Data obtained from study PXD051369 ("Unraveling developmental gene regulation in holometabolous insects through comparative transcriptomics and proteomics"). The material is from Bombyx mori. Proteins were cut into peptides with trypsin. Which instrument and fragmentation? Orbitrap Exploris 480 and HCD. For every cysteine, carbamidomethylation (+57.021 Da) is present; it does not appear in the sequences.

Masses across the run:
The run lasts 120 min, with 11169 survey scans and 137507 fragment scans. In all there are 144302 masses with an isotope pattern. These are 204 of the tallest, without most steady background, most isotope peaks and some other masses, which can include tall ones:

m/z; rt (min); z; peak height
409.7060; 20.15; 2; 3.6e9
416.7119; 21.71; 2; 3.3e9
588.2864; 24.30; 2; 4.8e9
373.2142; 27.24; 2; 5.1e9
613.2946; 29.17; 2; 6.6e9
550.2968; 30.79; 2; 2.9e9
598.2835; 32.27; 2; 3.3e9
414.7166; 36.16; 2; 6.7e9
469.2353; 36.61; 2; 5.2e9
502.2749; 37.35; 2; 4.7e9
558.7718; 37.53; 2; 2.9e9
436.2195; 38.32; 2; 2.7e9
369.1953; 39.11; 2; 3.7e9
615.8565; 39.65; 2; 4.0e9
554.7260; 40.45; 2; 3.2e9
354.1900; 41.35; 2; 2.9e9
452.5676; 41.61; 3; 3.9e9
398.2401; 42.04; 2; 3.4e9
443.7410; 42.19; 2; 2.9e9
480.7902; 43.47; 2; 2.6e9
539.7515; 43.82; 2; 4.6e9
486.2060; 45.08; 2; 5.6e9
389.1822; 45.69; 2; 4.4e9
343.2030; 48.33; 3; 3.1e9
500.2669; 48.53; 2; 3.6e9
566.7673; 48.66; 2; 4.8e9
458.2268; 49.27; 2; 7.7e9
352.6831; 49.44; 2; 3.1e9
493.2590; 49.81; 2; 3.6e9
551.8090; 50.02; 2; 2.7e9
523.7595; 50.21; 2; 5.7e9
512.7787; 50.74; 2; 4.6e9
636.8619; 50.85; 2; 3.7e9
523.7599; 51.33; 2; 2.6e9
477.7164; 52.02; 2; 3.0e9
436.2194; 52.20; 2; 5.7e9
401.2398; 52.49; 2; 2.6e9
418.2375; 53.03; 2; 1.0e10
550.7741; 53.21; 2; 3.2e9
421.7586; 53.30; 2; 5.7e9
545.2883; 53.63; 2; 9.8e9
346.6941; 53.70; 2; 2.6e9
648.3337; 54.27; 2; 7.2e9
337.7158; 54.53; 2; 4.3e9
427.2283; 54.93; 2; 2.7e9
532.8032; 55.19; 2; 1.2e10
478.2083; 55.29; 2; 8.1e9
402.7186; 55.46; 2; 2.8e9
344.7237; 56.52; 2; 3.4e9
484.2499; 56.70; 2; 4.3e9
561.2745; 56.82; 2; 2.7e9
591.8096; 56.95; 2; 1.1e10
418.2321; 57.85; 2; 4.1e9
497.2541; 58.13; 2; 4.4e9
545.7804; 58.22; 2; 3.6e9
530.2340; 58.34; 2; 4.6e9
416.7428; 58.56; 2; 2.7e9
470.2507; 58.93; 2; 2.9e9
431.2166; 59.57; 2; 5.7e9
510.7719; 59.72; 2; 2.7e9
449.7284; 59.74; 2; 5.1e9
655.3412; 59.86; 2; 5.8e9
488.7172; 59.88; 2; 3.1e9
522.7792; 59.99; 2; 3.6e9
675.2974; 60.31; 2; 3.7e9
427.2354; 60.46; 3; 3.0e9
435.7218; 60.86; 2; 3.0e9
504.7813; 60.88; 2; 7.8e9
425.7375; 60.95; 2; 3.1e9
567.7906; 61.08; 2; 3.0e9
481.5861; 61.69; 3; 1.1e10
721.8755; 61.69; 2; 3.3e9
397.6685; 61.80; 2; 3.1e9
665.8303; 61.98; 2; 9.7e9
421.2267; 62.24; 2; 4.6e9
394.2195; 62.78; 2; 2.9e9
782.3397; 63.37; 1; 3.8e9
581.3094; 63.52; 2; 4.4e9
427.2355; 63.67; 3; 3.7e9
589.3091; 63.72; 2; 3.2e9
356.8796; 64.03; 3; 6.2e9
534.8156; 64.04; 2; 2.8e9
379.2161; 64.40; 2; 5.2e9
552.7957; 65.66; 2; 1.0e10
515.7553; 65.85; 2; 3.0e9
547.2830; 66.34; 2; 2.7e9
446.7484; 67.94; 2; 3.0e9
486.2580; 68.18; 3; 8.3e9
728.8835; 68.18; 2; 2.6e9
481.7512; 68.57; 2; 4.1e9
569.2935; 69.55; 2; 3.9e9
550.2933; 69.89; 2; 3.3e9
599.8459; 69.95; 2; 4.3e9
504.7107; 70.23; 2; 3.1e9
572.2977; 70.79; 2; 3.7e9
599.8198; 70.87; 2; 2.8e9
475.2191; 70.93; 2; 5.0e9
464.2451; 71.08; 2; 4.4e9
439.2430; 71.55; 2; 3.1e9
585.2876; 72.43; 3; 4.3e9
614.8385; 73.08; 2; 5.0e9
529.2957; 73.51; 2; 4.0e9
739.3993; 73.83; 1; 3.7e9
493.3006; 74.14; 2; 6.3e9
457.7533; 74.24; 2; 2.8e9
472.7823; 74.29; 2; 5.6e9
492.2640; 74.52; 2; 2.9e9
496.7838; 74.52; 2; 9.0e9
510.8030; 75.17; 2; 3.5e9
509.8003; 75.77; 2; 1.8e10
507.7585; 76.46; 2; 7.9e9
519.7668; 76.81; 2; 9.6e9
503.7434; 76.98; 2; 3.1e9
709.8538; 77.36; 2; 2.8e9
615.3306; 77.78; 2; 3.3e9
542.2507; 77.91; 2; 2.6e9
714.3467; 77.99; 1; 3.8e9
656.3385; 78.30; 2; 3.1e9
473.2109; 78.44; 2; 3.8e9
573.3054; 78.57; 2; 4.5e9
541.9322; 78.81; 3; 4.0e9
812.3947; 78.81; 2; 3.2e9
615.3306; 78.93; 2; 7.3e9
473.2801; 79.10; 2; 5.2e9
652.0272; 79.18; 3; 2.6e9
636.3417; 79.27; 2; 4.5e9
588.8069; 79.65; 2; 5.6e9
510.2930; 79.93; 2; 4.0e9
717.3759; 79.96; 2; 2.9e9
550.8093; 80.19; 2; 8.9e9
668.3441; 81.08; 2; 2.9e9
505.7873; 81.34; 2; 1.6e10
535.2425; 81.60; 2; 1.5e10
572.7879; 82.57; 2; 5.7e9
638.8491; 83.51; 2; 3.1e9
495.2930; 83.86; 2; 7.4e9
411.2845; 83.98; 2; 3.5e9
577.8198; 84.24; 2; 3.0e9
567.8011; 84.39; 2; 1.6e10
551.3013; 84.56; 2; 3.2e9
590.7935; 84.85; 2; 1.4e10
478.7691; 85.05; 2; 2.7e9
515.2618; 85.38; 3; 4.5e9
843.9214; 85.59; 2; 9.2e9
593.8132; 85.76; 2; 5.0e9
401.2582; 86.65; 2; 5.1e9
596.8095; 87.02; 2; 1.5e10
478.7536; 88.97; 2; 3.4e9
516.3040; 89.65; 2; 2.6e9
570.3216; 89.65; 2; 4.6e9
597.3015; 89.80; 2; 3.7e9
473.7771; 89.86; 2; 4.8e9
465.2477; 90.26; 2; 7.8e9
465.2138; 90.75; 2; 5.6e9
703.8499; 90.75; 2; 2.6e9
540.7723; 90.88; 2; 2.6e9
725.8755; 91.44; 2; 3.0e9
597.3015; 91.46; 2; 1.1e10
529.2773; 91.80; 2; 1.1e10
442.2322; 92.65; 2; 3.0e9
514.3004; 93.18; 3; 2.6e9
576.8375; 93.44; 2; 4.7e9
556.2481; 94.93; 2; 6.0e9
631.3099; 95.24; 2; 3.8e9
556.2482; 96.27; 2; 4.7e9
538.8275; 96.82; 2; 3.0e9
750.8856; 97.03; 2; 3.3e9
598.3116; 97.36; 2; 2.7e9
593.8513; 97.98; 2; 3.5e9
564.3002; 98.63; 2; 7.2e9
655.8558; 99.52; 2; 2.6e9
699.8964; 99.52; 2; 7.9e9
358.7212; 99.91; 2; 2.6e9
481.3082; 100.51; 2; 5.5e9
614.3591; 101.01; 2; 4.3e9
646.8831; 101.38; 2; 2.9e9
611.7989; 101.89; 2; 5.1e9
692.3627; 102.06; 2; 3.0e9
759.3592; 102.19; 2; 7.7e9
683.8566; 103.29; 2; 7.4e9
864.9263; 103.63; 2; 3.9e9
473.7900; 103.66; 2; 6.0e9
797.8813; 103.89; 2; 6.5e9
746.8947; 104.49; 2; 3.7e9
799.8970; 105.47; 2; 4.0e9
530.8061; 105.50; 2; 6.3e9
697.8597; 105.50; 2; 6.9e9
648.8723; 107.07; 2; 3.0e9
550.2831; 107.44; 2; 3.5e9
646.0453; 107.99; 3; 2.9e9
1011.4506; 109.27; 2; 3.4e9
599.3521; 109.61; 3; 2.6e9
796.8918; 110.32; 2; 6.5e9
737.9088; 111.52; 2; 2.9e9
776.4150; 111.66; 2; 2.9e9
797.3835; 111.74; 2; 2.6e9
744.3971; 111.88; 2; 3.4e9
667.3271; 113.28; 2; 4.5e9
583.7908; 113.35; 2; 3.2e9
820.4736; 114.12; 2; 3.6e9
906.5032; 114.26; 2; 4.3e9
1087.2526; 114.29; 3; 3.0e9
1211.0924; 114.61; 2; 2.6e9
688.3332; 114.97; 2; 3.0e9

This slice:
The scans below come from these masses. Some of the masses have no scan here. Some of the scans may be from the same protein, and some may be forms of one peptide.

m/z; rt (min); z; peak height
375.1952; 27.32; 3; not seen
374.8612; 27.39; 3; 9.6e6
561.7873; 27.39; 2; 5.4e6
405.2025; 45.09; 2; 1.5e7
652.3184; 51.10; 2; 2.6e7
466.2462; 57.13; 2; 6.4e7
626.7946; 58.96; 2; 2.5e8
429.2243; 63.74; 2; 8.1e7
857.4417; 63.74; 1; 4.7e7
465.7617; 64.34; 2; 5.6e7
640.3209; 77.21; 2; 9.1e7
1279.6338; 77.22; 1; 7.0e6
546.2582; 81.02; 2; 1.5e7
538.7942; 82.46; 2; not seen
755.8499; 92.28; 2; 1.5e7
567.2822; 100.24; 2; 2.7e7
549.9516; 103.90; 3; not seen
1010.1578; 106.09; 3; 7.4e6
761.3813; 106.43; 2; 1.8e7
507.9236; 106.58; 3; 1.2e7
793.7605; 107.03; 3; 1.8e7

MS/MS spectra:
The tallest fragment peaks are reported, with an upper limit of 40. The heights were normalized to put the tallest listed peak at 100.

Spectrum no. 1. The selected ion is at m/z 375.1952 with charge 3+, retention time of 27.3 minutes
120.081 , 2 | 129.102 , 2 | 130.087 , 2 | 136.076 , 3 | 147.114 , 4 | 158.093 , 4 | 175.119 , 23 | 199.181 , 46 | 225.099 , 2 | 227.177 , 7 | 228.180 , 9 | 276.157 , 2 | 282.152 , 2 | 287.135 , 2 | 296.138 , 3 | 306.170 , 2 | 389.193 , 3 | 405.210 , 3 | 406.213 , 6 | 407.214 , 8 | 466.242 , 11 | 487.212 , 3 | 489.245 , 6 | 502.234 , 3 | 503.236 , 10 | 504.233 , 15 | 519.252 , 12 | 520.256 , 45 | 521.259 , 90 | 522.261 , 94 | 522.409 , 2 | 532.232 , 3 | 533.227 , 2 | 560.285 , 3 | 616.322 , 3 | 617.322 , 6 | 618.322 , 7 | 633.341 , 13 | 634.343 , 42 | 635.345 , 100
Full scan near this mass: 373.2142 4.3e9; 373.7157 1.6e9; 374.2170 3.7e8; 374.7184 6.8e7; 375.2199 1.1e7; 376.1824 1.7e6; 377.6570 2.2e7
Sequences that fit:
#1 SHALGPADGAAR selected as M+1 [very strong, 98%]
Fragment assignments:
120.081 , 2 [?] | 129.102 , 2 [?] | 130.087 , 2 [?] | 136.076 , 3 [?] | 147.114 , 4 [?] | 158.093 , 4 [y1-NH3] | 175.119 , 23 [y1] | 199.181 , 46 [?] | 225.099 , 2 [b2] | 227.177 , 7 [?] | 228.180 , 9 [?] | 276.157 , 2 [?] | 282.152 , 2 [b6++] | 287.135 , 2 [?] | 296.138 , 3 [b3] | 306.170 , 2 [?] | 389.193 , 3 [?] | 405.210 , 3 [y9-H2O++] | 406.213 , 6 [?] | 407.214 , 8 [?] | 466.242 , 11 [b5] | 487.212 , 3 [?] | 489.245 , 6 [y5] | 502.234 , 3 [?] | 503.236 , 10 [?] | 504.233 , 15 [?] | 519.252 , 12 [?] | 520.256 , 45 [?] | 521.259 , 90 [?] | 522.261 , 94 [?] | 522.409 , 2 [?] | 532.232 , 3 [?] | 533.227 , 2 [?] | 560.285 , 3 [y6] | 616.322 , 3 [b7-H2O] | 617.322 , 6 [b7-H2O iso1] | 618.322 , 7 [?] | 633.341 , 13 [?] | 634.343 , 42 [b7] | 635.345 , 100 [b7 iso1]

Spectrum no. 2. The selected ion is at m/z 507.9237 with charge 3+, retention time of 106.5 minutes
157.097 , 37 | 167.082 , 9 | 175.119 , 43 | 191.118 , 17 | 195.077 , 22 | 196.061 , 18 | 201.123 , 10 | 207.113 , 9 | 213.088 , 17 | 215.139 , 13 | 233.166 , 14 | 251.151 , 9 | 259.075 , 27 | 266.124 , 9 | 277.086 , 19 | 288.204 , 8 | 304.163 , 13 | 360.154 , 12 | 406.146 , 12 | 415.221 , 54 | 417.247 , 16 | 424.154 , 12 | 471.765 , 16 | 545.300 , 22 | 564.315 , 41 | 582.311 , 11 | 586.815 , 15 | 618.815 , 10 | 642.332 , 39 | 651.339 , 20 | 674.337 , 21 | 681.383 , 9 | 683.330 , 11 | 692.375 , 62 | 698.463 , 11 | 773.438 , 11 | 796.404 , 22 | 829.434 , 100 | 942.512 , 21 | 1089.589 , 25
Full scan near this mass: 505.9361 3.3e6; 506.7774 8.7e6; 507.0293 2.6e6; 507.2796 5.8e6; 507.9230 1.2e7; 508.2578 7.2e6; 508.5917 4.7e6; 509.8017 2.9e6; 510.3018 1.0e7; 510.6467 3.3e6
Sequences that fit:
#1 GVEM[Oxidation]FIHQFLER [very strong, 99%]
Fragment assignments:
157.097 , 37 [b2] | 167.082 , 9 [?] | 175.119 , 43 [y1] | 191.118 , 17 [?] | 195.077 , 22 [?] | 196.061 , 18 [?] | 201.123 , 10 [?] | 207.113 , 9 [?] | 213.088 , 17 [?] | 215.139 , 13 [?] | 233.166 , 14 [?] | 251.151 , 9 [int. IH] | 259.075 , 27 [int. EM[Oxidation]-H2O] | 266.124 , 9 [int. HQ] | 277.086 , 19 [int. EM[Oxidation]] | 288.204 , 8 [?] | 304.163 , 13 [y2] | 360.154 , 12 [?] | 406.146 , 12 [int. EM[Oxidation]F-H2O] | 415.221 , 54 [y6++] | 417.247 , 16 [y3] | 424.154 , 12 [int. EM[Oxidation]F] | 471.765 , 16 [y7++] | 545.300 , 22 [y8++] | 564.315 , 41 [y4] | 582.311 , 11 [?] | 586.815 , 15 [y9-CH4SO++] | 618.815 , 10 [y9++] | 642.332 , 39 [?] | 651.339 , 20 [?] | 674.337 , 21 [?] | 681.383 , 9 [?] | 683.330 , 11 [?] | 692.375 , 62 [y5] | 698.463 , 11 [?] | 773.438 , 11 [?] | 796.404 , 22 [?] | 829.434 , 100 [y6] | 942.512 , 21 [y7] | 1089.589 , 25 [y8]

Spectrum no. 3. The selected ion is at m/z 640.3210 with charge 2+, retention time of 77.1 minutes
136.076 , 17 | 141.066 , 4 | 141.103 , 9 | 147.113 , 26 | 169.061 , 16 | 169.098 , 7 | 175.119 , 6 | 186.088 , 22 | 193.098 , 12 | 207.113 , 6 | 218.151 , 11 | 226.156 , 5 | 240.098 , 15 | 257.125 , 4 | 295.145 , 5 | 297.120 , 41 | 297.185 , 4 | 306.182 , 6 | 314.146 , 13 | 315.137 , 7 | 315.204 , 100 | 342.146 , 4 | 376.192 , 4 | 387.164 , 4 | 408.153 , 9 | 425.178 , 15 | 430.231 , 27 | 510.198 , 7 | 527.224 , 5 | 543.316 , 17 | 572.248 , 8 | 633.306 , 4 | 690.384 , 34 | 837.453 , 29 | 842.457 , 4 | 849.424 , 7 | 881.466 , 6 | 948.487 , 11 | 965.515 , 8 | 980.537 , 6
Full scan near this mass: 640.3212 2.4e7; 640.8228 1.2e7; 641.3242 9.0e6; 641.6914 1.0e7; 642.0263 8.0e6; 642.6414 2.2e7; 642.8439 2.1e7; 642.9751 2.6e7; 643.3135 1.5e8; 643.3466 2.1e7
Sequences that fit:
#1 EGQQFFIDPAK [very strong, 99%]
Fragment assignments:
136.076 , 17 [?] | 141.066 , 4 [?] | 141.103 , 9 [int. PA-CO] | 147.113 , 26 [y1] | 169.061 , 16 [b2-H2O] | 169.098 , 7 [int. PA] | 175.119 , 6 [?] | 186.088 , 22 [int. GQ] | 193.098 , 12 [?] | 207.113 , 6 [?] | 218.151 , 11 [y2] | 226.156 , 5 [?] | 240.098 , 15 [?] | 257.125 , 4 [int. QQ] | 295.145 , 5 [int. FF] | 297.120 , 41 [b3-H2O] | 297.185 , 4 [?] | 306.182 , 6 [?] | 314.146 , 13 [int. GQQ] | 315.137 , 7 [?] | 315.204 , 100 [y3] | 342.146 , 4 [?] | 376.192 , 4 [?] | 387.164 , 4 [?] | 408.153 , 9 [?] | 425.178 , 15 [b4-H2O] | 430.231 , 27 [y4] | 510.198 , 7 [?] | 527.224 , 5 [?] | 543.316 , 17 [y5] | 572.248 , 8 [b5-H2O] | 633.306 , 4 [?] | 690.384 , 34 [y6] | 837.453 , 29 [y7] | 842.457 , 4 [?] | 849.424 , 7 [?] | 881.466 , 6 [?] | 948.487 , 11 [y8-NH3] | 965.515 , 8 [y8] | 980.537 , 6 [?]

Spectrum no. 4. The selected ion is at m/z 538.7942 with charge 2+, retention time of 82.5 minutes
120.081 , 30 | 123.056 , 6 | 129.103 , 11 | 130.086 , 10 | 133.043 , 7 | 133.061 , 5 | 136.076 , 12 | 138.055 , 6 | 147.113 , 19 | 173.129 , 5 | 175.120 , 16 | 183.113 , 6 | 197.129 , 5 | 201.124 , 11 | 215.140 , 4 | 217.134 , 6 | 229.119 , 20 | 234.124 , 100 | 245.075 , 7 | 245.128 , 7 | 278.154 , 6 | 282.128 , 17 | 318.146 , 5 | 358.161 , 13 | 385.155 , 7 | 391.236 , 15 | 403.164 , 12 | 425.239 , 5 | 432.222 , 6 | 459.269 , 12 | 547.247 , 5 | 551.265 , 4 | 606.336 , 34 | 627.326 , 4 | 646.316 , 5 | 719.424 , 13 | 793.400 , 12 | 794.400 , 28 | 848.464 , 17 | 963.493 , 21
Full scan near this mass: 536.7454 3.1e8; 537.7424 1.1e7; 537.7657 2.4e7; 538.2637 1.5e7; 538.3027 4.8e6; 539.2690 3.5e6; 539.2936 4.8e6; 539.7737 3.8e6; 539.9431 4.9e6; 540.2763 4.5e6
Sequences that fit:
#1 IDEIFGNLR [strong, 90%]
Fragment assignments:
120.081 , 30 [imm F] | 123.056 , 6 [?] | 129.103 , 11 [?] | 130.086 , 10 [?] | 133.043 , 7 [?] | 133.061 , 5 [?] | 136.076 , 12 [?] | 138.055 , 6 [?] | 147.113 , 19 [?] | 173.129 , 5 [?] | 175.120 , 16 [y1] | 183.113 , 6 [?] | 197.129 , 5 [?] | 201.124 , 11 [a2] | 215.140 , 4 [?] | 217.134 , 6 [?] | 229.119 , 20 [b2] | 234.124 , 100 [?] | 245.075 , 7 [?] | 245.128 , 7 [?] | 278.154 , 6 [?] | 282.128 , 17 [?] | 318.146 , 5 [?] | 358.161 , 13 [b3] | 385.155 , 7 [?] | 391.236 , 15 [?] | 403.164 , 12 [?] | 425.239 , 5 [?] | 432.222 , 6 [?] | 459.269 , 12 [y4] | 547.247 , 5 [?] | 551.265 , 4 [?] | 606.336 , 34 [y5] | 627.326 , 4 [?] | 646.316 , 5 [?] | 719.424 , 13 [y6] | 793.400 , 12 [?] | 794.400 , 28 [?] | 848.464 , 17 [y7] | 963.493 , 21 [y8]

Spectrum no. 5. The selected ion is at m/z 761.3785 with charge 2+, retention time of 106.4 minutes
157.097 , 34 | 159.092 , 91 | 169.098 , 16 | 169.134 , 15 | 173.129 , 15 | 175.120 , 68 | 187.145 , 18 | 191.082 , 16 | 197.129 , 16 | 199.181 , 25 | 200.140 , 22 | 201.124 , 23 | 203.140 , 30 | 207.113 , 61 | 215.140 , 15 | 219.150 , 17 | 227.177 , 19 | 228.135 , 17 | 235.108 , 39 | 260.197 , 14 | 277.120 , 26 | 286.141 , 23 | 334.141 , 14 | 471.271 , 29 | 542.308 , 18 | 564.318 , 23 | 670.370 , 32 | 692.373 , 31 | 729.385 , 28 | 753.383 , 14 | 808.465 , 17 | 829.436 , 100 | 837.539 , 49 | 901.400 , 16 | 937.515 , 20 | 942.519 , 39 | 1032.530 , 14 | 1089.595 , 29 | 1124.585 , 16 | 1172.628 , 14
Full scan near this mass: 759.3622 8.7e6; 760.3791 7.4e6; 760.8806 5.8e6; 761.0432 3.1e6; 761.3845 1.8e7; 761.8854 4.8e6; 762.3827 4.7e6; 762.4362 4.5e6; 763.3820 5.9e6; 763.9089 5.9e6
The same neutral mass as scan 2, at another charge and at about the same time. The peaks in common include that scan's b2, y1, y4, y5, y6, y7 and y8.
Sequences that fit:
#1 GVEM[Oxidation]FIHQFLER [very strong, 99%]
Fragment assignments:
157.097 , 34 [b2] | 159.092 , 91 [?] | 169.098 , 16 [?] | 169.134 , 15 [?] | 173.129 , 15 [?] | 175.120 , 68 [y1] | 187.145 , 18 [?] | 191.082 , 16 [?] | 197.129 , 16 [?] | 199.181 , 25 [?] | 200.140 , 22 [?] | 201.124 , 23 [?] | 203.140 , 30 [?] | 207.113 , 61 [?] | 215.140 , 15 [?] | 219.150 , 17 [?] | 227.177 , 19 [?] | 228.135 , 17 [?] | 235.108 , 39 [?] | 260.197 , 14 [?] | 277.120 , 26 [?] | 286.141 , 23 [b3] | 334.141 , 14 [?] | 471.271 , 29 [?] | 542.308 , 18 [?] | 564.318 , 23 [y4] | 670.370 , 32 [?] | 692.373 , 31 [y5] | 729.385 , 28 [prec-CH4SO++] | 753.383 , 14 [?] | 808.465 , 17 [?] | 829.436 , 100 [y6] | 837.539 , 49 [?] | 901.400 , 16 [?] | 937.515 , 20 [?] | 942.519 , 39 [y7] | 1032.530 , 14 [?] | 1089.595 , 29 [y8] | 1124.585 , 16 [?] | 1172.628 , 14 [y9-CH4SO]

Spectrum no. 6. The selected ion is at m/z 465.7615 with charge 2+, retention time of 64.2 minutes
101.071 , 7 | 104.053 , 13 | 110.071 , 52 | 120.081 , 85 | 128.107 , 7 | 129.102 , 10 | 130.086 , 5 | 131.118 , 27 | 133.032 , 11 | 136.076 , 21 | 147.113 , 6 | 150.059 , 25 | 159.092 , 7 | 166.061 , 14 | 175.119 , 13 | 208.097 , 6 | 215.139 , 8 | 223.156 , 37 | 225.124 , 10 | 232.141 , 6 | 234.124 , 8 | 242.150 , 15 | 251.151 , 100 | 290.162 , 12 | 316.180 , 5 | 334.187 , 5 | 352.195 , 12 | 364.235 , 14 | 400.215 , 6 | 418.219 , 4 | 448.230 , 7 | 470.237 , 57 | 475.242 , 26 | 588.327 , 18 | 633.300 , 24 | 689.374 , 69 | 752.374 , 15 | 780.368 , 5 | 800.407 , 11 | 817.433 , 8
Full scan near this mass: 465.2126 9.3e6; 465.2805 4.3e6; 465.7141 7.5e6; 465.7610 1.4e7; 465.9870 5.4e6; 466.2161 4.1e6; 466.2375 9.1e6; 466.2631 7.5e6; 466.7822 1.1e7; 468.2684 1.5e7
Sequences that fit:
#1 LQTLGWGR [very strong, 99%]
Fragment assignments:
101.071 , 7 [imm Q] | 104.053 , 13 [?] | 110.071 , 52 [?] | 120.081 , 85 [?] | 128.107 , 7 [?] | 129.102 , 10 [?] | 130.086 , 5 [?] | 131.118 , 27 [?] | 133.032 , 11 [?] | 136.076 , 21 [?] | 147.113 , 6 [?] | 150.059 , 25 [?] | 159.092 , 7 [imm W] | 166.061 , 14 [?] | 175.119 , 13 [y1] | 208.097 , 6 [?] | 215.139 , 8 [?] | 223.156 , 37 [?] | 225.124 , 10 [b2-NH3] | 232.141 , 6 [y2] | 234.124 , 8 [?] | 242.150 , 15 [b2] | 251.151 , 100 [?] | 290.162 , 12 [?] | 316.180 , 5 [?] | 334.187 , 5 [?] | 352.195 , 12 [?] | 364.235 , 14 [?] | 400.215 , 6 [y7-H2O++] | 418.219 , 4 [y3] | 448.230 , 7 [?] | 470.237 , 57 [?] | 475.242 , 26 [y4] | 588.327 , 18 [y5] | 633.300 , 24 [?] | 689.374 , 69 [y6] | 752.374 , 15 [?] | 780.368 , 5 [?] | 800.407 , 11 [y7-NH3] | 817.433 , 8 [y7]

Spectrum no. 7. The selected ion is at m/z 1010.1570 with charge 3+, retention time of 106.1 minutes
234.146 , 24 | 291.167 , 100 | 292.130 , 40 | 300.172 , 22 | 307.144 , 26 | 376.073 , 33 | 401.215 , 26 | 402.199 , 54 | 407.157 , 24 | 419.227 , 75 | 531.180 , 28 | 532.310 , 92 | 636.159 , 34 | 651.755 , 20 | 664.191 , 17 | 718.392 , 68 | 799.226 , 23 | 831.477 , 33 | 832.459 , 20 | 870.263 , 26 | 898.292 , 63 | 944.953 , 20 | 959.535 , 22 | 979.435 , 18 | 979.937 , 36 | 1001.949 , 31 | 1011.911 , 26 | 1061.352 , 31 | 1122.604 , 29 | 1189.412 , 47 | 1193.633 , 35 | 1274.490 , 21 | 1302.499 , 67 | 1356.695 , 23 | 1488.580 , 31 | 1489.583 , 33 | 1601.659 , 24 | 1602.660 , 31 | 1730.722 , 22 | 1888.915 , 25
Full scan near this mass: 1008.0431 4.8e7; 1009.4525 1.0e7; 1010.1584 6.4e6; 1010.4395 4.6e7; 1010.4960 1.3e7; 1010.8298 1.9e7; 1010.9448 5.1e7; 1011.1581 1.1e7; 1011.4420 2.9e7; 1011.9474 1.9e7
Sequences that fit:
#1 YQDAGPPEAVIPLGHYGWTVQDDLVCK [weak, 60%]
Fragment assignments:
234.146 , 24 [?] | 291.167 , 100 [?] | 292.130 , 40 [b2] | 300.172 , 22 [?] | 307.144 , 26 [y2] | 376.073 , 33 [?] | 401.215 , 26 [?] | 402.199 , 54 [?] | 407.157 , 24 [b3] | 419.227 , 75 [?] | 531.180 , 28 [?] | 532.310 , 92 [?] | 636.159 , 34 [?] | 651.755 , 20 [?] | 664.191 , 17 [?] | 718.392 , 68 [?] | 799.226 , 23 [?] | 831.477 , 33 [?] | 832.459 , 20 [?] | 870.263 , 26 [?] | 898.292 , 63 [?] | 944.953 , 20 [?] | 959.535 , 22 [?] | 979.435 , 18 [?] | 979.937 , 36 [?] | 1001.949 , 31 [?] | 1011.911 , 26 [?] | 1061.352 , 31 [?] | 1122.604 , 29 [?] | 1189.412 , 47 [?] | 1193.633 , 35 [?] | 1274.490 , 21 [?] | 1302.499 , 67 [?] | 1356.695 , 23 [?] | 1488.580 , 31 [?] | 1489.583 , 33 [?] | 1601.659 , 24 [?] | 1602.660 , 31 [?] | 1730.722 , 22 [?] | 1888.915 , 25 [?]

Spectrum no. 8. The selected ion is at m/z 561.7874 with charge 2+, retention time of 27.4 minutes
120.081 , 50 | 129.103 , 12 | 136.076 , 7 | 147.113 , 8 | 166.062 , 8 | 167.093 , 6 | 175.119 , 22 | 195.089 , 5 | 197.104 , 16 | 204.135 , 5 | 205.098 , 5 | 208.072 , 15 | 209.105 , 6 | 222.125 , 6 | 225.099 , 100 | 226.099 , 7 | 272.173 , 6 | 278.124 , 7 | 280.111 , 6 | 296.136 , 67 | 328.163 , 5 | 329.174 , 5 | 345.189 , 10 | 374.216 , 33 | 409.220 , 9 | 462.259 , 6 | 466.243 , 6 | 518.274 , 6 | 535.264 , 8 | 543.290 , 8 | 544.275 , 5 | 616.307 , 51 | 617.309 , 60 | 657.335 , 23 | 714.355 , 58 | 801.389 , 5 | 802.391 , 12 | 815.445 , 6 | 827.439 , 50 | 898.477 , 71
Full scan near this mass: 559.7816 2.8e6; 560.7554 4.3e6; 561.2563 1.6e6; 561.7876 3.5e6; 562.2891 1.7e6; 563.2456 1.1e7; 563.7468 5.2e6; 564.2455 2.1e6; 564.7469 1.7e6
Sequences that fit:
#1 SHALGPADGAAR [very strong, 99%]
Fragment assignments:
120.081 , 50 [?] | 129.103 , 12 [?] | 136.076 , 7 [?] | 147.113 , 8 [?] | 166.062 , 8 [?] | 167.093 , 6 [?] | 175.119 , 22 [y1] | 195.089 , 5 [?] | 197.104 , 16 [a2] | 204.135 , 5 [?] | 205.098 , 5 [?] | 208.072 , 15 [?] | 209.105 , 6 [int. HA] | 222.125 , 6 [?] | 225.099 , 100 [b2] | 226.099 , 7 [?] | 272.173 , 6 [?] | 278.124 , 7 [b3-H2O] | 280.111 , 6 [?] | 296.136 , 67 [b3] | 328.163 , 5 [?] | 329.174 , 5 [y7++] | 345.189 , 10 [?] | 374.216 , 33 [y4] | 409.220 , 9 [b4] | 462.259 , 6 [?] | 466.243 , 6 [b5] | 518.274 , 6 [y11++] | 535.264 , 8 [?] | 543.290 , 8 [?] | 544.275 , 5 [?] | 616.307 , 51 [?] | 617.309 , 60 [?] | 657.335 , 23 [y7] | 714.355 , 58 [y8] | 801.389 , 5 [?] | 802.391 , 12 [?] | 815.445 , 6 [?] | 827.439 , 50 [y9] | 898.477 , 71 [y10]

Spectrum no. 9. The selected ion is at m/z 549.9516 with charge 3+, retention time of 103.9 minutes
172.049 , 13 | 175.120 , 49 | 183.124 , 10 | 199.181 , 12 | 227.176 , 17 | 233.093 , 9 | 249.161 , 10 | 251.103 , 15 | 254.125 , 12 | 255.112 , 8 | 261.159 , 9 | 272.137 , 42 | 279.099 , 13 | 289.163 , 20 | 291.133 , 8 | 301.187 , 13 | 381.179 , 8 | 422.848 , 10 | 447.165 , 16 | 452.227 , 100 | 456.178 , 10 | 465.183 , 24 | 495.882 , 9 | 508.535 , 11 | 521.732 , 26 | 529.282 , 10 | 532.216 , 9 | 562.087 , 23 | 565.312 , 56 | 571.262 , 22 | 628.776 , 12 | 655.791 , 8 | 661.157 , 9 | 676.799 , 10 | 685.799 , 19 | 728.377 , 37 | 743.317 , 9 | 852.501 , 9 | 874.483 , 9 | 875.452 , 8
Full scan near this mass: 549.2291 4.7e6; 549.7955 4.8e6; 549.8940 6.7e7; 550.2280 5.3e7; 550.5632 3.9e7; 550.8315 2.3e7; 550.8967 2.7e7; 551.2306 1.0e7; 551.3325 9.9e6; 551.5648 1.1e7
Sequences that fit: unknown

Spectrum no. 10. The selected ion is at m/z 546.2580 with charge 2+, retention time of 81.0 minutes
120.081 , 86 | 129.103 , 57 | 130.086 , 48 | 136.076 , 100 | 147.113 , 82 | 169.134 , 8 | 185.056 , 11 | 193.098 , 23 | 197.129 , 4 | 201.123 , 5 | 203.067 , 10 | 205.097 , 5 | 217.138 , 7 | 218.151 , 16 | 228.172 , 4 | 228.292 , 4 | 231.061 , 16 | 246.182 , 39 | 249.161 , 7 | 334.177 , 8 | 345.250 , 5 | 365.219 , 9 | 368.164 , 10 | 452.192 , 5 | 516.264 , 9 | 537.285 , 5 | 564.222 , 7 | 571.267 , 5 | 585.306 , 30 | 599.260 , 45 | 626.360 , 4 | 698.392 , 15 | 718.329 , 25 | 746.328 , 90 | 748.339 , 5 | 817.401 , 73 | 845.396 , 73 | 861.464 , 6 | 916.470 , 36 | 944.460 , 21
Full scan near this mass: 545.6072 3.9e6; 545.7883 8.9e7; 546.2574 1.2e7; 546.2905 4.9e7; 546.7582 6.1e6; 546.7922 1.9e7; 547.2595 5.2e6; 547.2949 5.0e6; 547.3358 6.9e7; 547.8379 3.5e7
Sequences that fit:
#1 DDYIGYFAK [very strong, 99%]
Fragment assignments:
120.081 , 86 [imm F] | 129.103 , 57 [y1-H2O] | 130.086 , 48 [y1-NH3] | 136.076 , 100 [imm Y] | 147.113 , 82 [y1] | 169.134 , 8 [?] | 185.056 , 11 [?] | 193.098 , 23 [?] | 197.129 , 4 [?] | 201.123 , 5 [y2-NH3] | 203.067 , 10 [a2] | 205.097 , 5 [?] | 217.138 , 7 [?] | 218.151 , 16 [y2] | 228.172 , 4 [?] | 228.292 , 4 [?] | 231.061 , 16 [b2] | 246.182 , 39 [?] | 249.161 , 7 [?] | 334.177 , 8 [int. YIG] | 345.250 , 5 [?] | 365.219 , 9 [y3] | 368.164 , 10 [int. GYF] | 452.192 , 5 [?] | 516.264 , 9 [?] | 537.285 , 5 [?] | 564.222 , 7 [?] | 571.267 , 5 [?] | 585.306 , 30 [y5] | 599.260 , 45 [?] | 626.360 , 4 [?] | 698.392 , 15 [y6] | 718.329 , 25 [?] | 746.328 , 90 [?] | 748.339 , 5 [?] | 817.401 , 73 [?] | 845.396 , 73 [?] | 861.464 , 6 [y7] | 916.470 , 36 [?] | 944.460 , 21 [?]

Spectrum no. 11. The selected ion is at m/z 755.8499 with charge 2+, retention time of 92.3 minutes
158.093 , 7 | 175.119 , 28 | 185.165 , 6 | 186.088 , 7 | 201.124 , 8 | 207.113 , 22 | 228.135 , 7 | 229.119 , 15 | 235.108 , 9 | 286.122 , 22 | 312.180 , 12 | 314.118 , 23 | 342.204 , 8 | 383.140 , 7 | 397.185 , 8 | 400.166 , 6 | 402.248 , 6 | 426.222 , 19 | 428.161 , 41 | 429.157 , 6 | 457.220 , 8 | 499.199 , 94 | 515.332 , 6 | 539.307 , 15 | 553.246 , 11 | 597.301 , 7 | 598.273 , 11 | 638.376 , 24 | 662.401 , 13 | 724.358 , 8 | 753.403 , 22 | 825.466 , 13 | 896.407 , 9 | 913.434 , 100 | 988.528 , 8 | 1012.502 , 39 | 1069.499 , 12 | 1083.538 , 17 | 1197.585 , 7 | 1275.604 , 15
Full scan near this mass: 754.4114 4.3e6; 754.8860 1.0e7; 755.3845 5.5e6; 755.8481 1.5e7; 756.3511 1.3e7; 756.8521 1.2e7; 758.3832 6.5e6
Sequences that fit: no peptide assigned
Part of the spectrum fits: YAGDDYYFIINR, 2+, precursor 755.36. Ions: y1 = 175.12, b2 = 235.11, y3 = 402.25, y4 = 515.33, y5 = 662.40, y6 = 825.47, y7 = 988.53, y10 = 1275.60

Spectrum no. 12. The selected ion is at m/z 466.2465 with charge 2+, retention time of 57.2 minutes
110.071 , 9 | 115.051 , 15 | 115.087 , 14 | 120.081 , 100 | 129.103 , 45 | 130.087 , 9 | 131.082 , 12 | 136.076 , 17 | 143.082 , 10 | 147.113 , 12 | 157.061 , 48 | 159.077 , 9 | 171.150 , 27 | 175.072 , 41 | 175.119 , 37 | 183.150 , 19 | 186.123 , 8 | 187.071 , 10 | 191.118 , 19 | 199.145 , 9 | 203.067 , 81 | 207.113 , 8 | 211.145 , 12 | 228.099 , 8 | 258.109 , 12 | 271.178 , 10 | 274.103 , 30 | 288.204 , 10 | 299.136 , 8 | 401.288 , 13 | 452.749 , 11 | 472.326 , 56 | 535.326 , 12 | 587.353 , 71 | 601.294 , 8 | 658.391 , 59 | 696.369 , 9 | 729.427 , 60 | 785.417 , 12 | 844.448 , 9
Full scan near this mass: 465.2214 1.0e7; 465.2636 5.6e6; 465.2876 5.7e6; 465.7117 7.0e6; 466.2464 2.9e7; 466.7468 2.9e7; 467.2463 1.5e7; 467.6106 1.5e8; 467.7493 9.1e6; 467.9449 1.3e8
Sequences that fit:
#1 SDAADALLR [very strong, 99%]
Fragment assignments:
110.071 , 9 [?] | 115.051 , 15 [?] | 115.087 , 14 [int. AA-CO] | 120.081 , 100 [?] | 129.103 , 45 [?] | 130.087 , 9 [?] | 131.082 , 12 [?] | 136.076 , 17 [?] | 143.082 , 10 [int. AA] | 147.113 , 12 [?] | 157.061 , 48 [?] | 159.077 , 9 [int. DA-CO] | 171.150 , 27 [?] | 175.072 , 41 [a2] | 175.119 , 37 [y1] | 183.150 , 19 [?] | 186.123 , 8 [?] | 187.071 , 10 [int. DA] | 191.118 , 19 [?] | 199.145 , 9 [?] | 203.067 , 81 [b2] | 207.113 , 8 [?] | 211.145 , 12 [?] | 228.099 , 8 [?] | 258.109 , 12 [int. DAA] | 271.178 , 10 [y2-NH3] | 274.103 , 30 [b3] | 288.204 , 10 [y2] | 299.136 , 8 [?] | 401.288 , 13 [y3] | 452.749 , 11 [?] | 472.326 , 56 [y4] | 535.326 , 12 [?] | 587.353 , 71 [y5] | 601.294 , 8 [?] | 658.391 , 59 [y6] | 696.369 , 9 [?] | 729.427 , 60 [y7] | 785.417 , 12 [?] | 844.448 , 9 [y8]

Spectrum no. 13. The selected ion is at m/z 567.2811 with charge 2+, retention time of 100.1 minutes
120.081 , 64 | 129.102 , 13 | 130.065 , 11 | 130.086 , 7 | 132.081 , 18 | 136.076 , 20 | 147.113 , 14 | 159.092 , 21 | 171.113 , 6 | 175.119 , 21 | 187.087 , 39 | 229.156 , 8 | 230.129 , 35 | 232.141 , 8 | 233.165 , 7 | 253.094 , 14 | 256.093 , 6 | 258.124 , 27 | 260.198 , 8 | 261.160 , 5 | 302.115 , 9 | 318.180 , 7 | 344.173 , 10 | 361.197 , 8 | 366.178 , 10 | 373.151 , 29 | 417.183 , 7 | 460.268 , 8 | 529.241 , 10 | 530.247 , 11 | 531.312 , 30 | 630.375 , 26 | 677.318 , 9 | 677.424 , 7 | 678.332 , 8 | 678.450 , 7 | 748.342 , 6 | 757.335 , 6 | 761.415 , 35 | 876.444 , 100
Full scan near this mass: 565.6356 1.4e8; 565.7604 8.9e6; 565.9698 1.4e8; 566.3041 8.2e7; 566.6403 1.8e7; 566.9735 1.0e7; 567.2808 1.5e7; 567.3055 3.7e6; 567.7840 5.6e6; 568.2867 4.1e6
Sequences that fit:
#1 AWDMVAVWR [very strong, 99%]
Fragment assignments:
120.081 , 64 [?] | 129.102 , 13 [?] | 130.065 , 11 [?] | 130.086 , 7 [?] | 132.081 , 18 [?] | 136.076 , 20 [?] | 147.113 , 14 [?] | 159.092 , 21 [imm W] | 171.113 , 6 [int. VA] | 175.119 , 21 [y1] | 187.087 , 39 [?] | 229.156 , 8 [?] | 230.129 , 35 [a2] | 232.141 , 8 [?] | 233.165 , 7 [?] | 253.094 , 14 [?] | 256.093 , 6 [?] | 258.124 , 27 [b2] | 260.198 , 8 [?] | 261.160 , 5 [?] | 302.115 , 9 [int. WD] | 318.180 , 7 [?] | 344.173 , 10 [y2-NH3] | 361.197 , 8 [y2] | 366.178 , 10 [?] | 373.151 , 29 [b3] | 417.183 , 7 [int. DMVA] | 460.268 , 8 [y3] | 529.241 , 10 [?] | 530.247 , 11 [?] | 531.312 , 30 [?] | 630.375 , 26 [y5] | 677.318 , 9 [?] | 677.424 , 7 [?] | 678.332 , 8 [?] | 678.450 , 7 [?] | 748.342 , 6 [?] | 757.335 , 6 [?] | 761.415 , 35 [y6] | 876.444 , 100 [y7]

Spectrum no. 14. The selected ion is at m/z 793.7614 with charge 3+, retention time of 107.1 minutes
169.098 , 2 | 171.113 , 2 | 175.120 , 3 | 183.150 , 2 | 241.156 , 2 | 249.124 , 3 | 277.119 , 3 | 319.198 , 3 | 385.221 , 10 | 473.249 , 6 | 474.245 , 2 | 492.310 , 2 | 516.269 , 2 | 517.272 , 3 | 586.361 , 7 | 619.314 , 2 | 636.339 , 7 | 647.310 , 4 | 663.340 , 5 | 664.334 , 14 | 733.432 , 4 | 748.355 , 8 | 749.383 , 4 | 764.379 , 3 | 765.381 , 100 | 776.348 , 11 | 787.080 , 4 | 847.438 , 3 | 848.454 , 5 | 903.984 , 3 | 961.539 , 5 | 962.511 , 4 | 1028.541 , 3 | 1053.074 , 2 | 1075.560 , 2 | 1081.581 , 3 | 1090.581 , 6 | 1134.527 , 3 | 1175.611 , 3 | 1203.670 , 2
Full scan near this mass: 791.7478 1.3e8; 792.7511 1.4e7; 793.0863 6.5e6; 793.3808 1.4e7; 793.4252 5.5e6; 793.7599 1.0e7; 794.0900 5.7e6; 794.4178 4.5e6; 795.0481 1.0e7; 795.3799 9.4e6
Sequences that fit:
#1 LKDTTQAVGNFIELDFPAVTAK selected as M+1 [strong, 90%]
Fragment assignments:
169.098 , 2 [?] | 171.113 , 2 [?] | 175.120 , 3 [?] | 183.150 , 2 [?] | 241.156 , 2 [?] | 249.124 , 3 [?] | 277.119 , 3 [?] | 319.198 , 3 [y3] | 385.221 , 10 [?] | 473.249 , 6 [?] | 474.245 , 2 [?] | 492.310 , 2 [?] | 516.269 , 2 [?] | 517.272 , 3 [?] | 586.361 , 7 [y6] | 619.314 , 2 [?] | 636.339 , 7 [b12-NH3++] | 647.310 , 4 [?] | 663.340 , 5 [?] | 664.334 , 14 [?] | 733.432 , 4 [y7] | 748.355 , 8 [?] | 749.383 , 4 [?] | 764.379 , 3 [?] | 765.381 , 100 [?] | 776.348 , 11 [?] | 787.080 , 4 [?] | 847.438 , 3 [?] | 848.454 , 5 [y8] | 903.984 , 3 [?] | 961.539 , 5 [y9] | 962.511 , 4 [?] | 1028.541 , 3 [b10] | 1053.074 , 2 [?] | 1075.560 , 2 [?] | 1081.581 , 3 [?] | 1090.581 , 6 [y10] | 1134.527 , 3 [?] | 1175.611 , 3 [b11] | 1203.670 , 2 [y11]

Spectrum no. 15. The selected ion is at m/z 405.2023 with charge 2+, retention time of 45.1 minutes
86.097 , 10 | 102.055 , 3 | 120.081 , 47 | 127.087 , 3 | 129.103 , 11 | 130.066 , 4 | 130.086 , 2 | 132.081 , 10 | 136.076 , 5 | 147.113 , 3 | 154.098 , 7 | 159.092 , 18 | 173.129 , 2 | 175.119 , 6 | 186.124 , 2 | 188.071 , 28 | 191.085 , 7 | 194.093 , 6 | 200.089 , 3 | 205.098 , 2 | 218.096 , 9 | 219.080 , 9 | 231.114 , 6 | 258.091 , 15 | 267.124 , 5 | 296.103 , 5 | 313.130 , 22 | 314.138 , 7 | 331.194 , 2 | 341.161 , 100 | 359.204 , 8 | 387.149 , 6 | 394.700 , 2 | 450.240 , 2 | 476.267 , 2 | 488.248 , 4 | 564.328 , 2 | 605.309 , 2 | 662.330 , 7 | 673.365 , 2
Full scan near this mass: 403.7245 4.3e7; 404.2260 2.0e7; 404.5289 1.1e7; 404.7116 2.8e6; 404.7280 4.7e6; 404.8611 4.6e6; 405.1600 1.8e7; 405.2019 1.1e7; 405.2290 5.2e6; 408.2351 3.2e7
Sequences that fit:
#1 FGEVMAR [very strong, 98%]
Fragment assignments:
86.097 , 10 [?] | 102.055 , 3 [imm E] | 120.081 , 47 [imm F] | 127.087 , 3 [?] | 129.103 , 11 [?] | 130.066 , 4 [?] | 130.086 , 2 [?] | 132.081 , 10 [?] | 136.076 , 5 [?] | 147.113 , 3 [?] | 154.098 , 7 [?] | 159.092 , 18 [?] | 173.129 , 2 [?] | 175.119 , 6 [y1] | 186.124 , 2 [?] | 188.071 , 28 [?] | 191.085 , 7 [?] | 194.093 , 6 [?] | 200.089 , 3 [?] | 205.098 , 2 [b2] | 218.096 , 9 [?] | 219.080 , 9 [?] | 231.114 , 6 [?] | 258.091 , 15 [?] | 267.124 , 5 [?] | 296.103 , 5 [?] | 313.130 , 22 [?] | 314.138 , 7 [?] | 331.194 , 2 [?] | 341.161 , 100 [?] | 359.204 , 8 [?] | 387.149 , 6 [?] | 394.700 , 2 [?] | 450.240 , 2 [?] | 476.267 , 2 [y4] | 488.248 , 4 [?] | 564.328 , 2 [?] | 605.309 , 2 [y5] | 662.330 , 7 [y6] | 673.365 , 2 [?]

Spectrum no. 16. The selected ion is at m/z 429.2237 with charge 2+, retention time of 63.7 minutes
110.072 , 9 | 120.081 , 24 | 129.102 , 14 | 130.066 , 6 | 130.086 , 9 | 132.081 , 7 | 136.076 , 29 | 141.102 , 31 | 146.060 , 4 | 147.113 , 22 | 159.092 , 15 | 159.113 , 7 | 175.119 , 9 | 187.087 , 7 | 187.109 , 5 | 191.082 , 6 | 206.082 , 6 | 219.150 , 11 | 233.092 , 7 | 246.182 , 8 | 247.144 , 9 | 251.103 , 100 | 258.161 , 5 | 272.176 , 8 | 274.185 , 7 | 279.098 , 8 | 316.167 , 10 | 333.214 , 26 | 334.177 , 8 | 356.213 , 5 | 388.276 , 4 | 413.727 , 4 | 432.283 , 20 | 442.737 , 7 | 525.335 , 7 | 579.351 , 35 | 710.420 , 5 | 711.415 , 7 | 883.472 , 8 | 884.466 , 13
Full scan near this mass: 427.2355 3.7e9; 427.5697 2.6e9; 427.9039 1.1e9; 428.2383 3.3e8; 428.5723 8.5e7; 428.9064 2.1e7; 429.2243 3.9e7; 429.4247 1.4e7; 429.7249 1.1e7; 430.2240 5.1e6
Sequences that fit:
#1 DYFVSVK [very strong, 98%]
Fragment assignments:
110.072 , 9 [?] | 120.081 , 24 [imm F] | 129.102 , 14 [y1-H2O] | 130.066 , 6 [?] | 130.086 , 9 [y1-NH3] | 132.081 , 7 [?] | 136.076 , 29 [imm Y] | 141.102 , 31 [?] | 146.060 , 4 [?] | 147.113 , 22 [y1] | 159.092 , 15 [?] | 159.113 , 7 [int. VS-CO] | 175.119 , 9 [?] | 187.087 , 7 [?] | 187.109 , 5 [int. VS] | 191.082 , 6 [?] | 206.082 , 6 [?] | 219.150 , 11 [int. FV-CO] | 233.092 , 7 [?] | 246.182 , 8 [y2] | 247.144 , 9 [int. FV] | 251.103 , 100 [a2] | 258.161 , 5 [?] | 272.176 , 8 [?] | 274.185 , 7 [?] | 279.098 , 8 [b2] | 316.167 , 10 [int. FVS-H2O] | 333.214 , 26 [y3] | 334.177 , 8 [int. FVS] | 356.213 , 5 [?] | 388.276 , 4 [?] | 413.727 , 4 [?] | 432.283 , 20 [y4] | 442.737 , 7 [?] | 525.335 , 7 [?] | 579.351 , 35 [y5] | 710.420 , 5 [?] | 711.415 , 7 [?] | 883.472 , 8 [?] | 884.466 , 13 [?]

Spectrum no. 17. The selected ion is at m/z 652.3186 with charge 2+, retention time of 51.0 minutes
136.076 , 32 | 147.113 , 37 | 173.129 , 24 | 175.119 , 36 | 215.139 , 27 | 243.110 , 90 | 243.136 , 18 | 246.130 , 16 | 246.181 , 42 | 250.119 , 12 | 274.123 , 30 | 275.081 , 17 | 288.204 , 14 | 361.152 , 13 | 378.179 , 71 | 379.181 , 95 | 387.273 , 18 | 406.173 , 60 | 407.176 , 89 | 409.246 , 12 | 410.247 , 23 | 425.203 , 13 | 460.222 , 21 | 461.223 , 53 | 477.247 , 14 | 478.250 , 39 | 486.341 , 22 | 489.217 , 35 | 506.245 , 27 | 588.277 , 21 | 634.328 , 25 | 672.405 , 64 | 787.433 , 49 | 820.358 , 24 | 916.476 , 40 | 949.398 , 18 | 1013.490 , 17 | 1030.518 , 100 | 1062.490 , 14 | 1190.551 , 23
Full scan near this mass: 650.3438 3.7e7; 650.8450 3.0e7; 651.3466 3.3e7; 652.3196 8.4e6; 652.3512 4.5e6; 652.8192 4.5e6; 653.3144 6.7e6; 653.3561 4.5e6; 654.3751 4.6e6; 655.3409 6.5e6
Sequences that fit:
#1 ICNEDGEVVIR [very strong, 99%]
Fragment assignments:
136.076 , 32 [?] | 147.113 , 37 [?] | 173.129 , 24 [?] | 175.119 , 36 [y1] | 215.139 , 27 [?] | 243.110 , 90 [?] | 243.136 , 18 [?] | 246.130 , 16 [a2] | 246.181 , 42 [?] | 250.119 , 12 [?] | 274.123 , 30 [b2] | 275.081 , 17 [?] | 288.204 , 14 [y2] | 361.152 , 13 [?] | 378.179 , 71 [?] | 379.181 , 95 [?] | 387.273 , 18 [y3] | 406.173 , 60 [?] | 407.176 , 89 [?] | 409.246 , 12 [?] | 410.247 , 23 [?] | 425.203 , 13 [?] | 460.222 , 21 [?] | 461.223 , 53 [?] | 477.247 , 14 [?] | 478.250 , 39 [?] | 486.341 , 22 [y4] | 489.217 , 35 [?] | 506.245 , 27 [?] | 588.277 , 21 [?] | 634.328 , 25 [?] | 672.405 , 64 [y6] | 787.433 , 49 [y7] | 820.358 , 24 [?] | 916.476 , 40 [y8] | 949.398 , 18 [?] | 1013.490 , 17 [y9-NH3] | 1030.518 , 100 [y9] | 1062.490 , 14 [?] | 1190.551 , 23 [y10]

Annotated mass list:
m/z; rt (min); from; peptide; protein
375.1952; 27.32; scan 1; SHALGPADGAAR selected as M+1; Leucine carboxyl methyltransferase 1 (A0A8R2DMN2)
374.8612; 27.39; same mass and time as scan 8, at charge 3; SHALGPADGAAR; Leucine carboxyl methyltransferase 1 (A0A8R2DMN2)
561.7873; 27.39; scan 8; SHALGPADGAAR; Leucine carboxyl methyltransferase 1 (A0A8R2DMN2)
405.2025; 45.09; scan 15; FGEVMAR; Leucine carboxyl methyltransferase 1 (A0A8R2DMN2)
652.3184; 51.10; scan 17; ICNEDGEVVIR; Leucine carboxyl methyltransferase 1 (A0A8R2DMN2)
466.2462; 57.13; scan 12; SDAADALLR; Leucine carboxyl methyltransferase 1 (A0A8R2DMN2)
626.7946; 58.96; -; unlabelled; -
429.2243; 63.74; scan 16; DYFVSVK; H/ACA ribonucleoprotein complex subunit (A0A8R1WIT4)
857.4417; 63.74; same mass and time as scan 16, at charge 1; DYFVSVK; H/ACA ribonucleoprotein complex subunit (A0A8R1WIT4)
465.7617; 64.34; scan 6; LQTLGWGR; Leucine carboxyl methyltransferase 1 (A0A8R2DMN2)
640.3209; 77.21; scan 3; EGQQFFIDPAK; H/ACA ribonucleoprotein complex subunit (A0A8R1WIT4)
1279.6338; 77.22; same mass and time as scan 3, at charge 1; EGQQFFIDPAK; H/ACA ribonucleoprotein complex subunit (A0A8R1WIT4)
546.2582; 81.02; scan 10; DDYIGYFAK; Leucine carboxyl methyltransferase 1 (A0A8R2DMN2)
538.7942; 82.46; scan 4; IDEIFGNLR; H/ACA ribonucleoprotein complex subunit (A0A8R1WIT4)
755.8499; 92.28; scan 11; unlabelled; -
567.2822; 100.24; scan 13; AWDMVAVWR; Leucine carboxyl methyltransferase 1 (A0A8R2DMN2)
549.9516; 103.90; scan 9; unlabelled; -
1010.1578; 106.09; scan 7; YQDAGPPEAVIPLGHYGWTVQDDLVCK (uncertain); H/ACA ribonucleoprotein complex subunit (A0A8R1WIT4), if the peptide is right
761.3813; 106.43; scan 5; GVEM[Oxidation]FIHQFLER; Leucine carboxyl methyltransferase 1 (A0A8R2DMN2)
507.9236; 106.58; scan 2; GVEM[Oxidation]FIHQFLER; Leucine carboxyl methyltransferase 1 (A0A8R2DMN2)
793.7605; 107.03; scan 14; LKDTTQAVGNFIELDFPAVTAK selected as M+1; Leucine carboxyl methyltransferase 1 (A0A8R2DMN2)

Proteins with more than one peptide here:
- Scans 1, 2, 5, 6, 8, 10, 12, 13, 14, 15 and 17: 9 peptides of Leucine carboxyl methyltransferase 1 (A0A8R2DMN2). These scans cover residues 35-43, 62-73, 94-115, 130-140, 188-196, 219-225, 238-257 and 260-268 of its 315 residues.
- Scans 3, 4 and 16: 3 peptides of H/ACA ribonucleoprotein complex subunit (A0A8R1WIT4). These scans cover residues 105-120 and 132-142 of its 232 residues. Scan 7 may belong here too.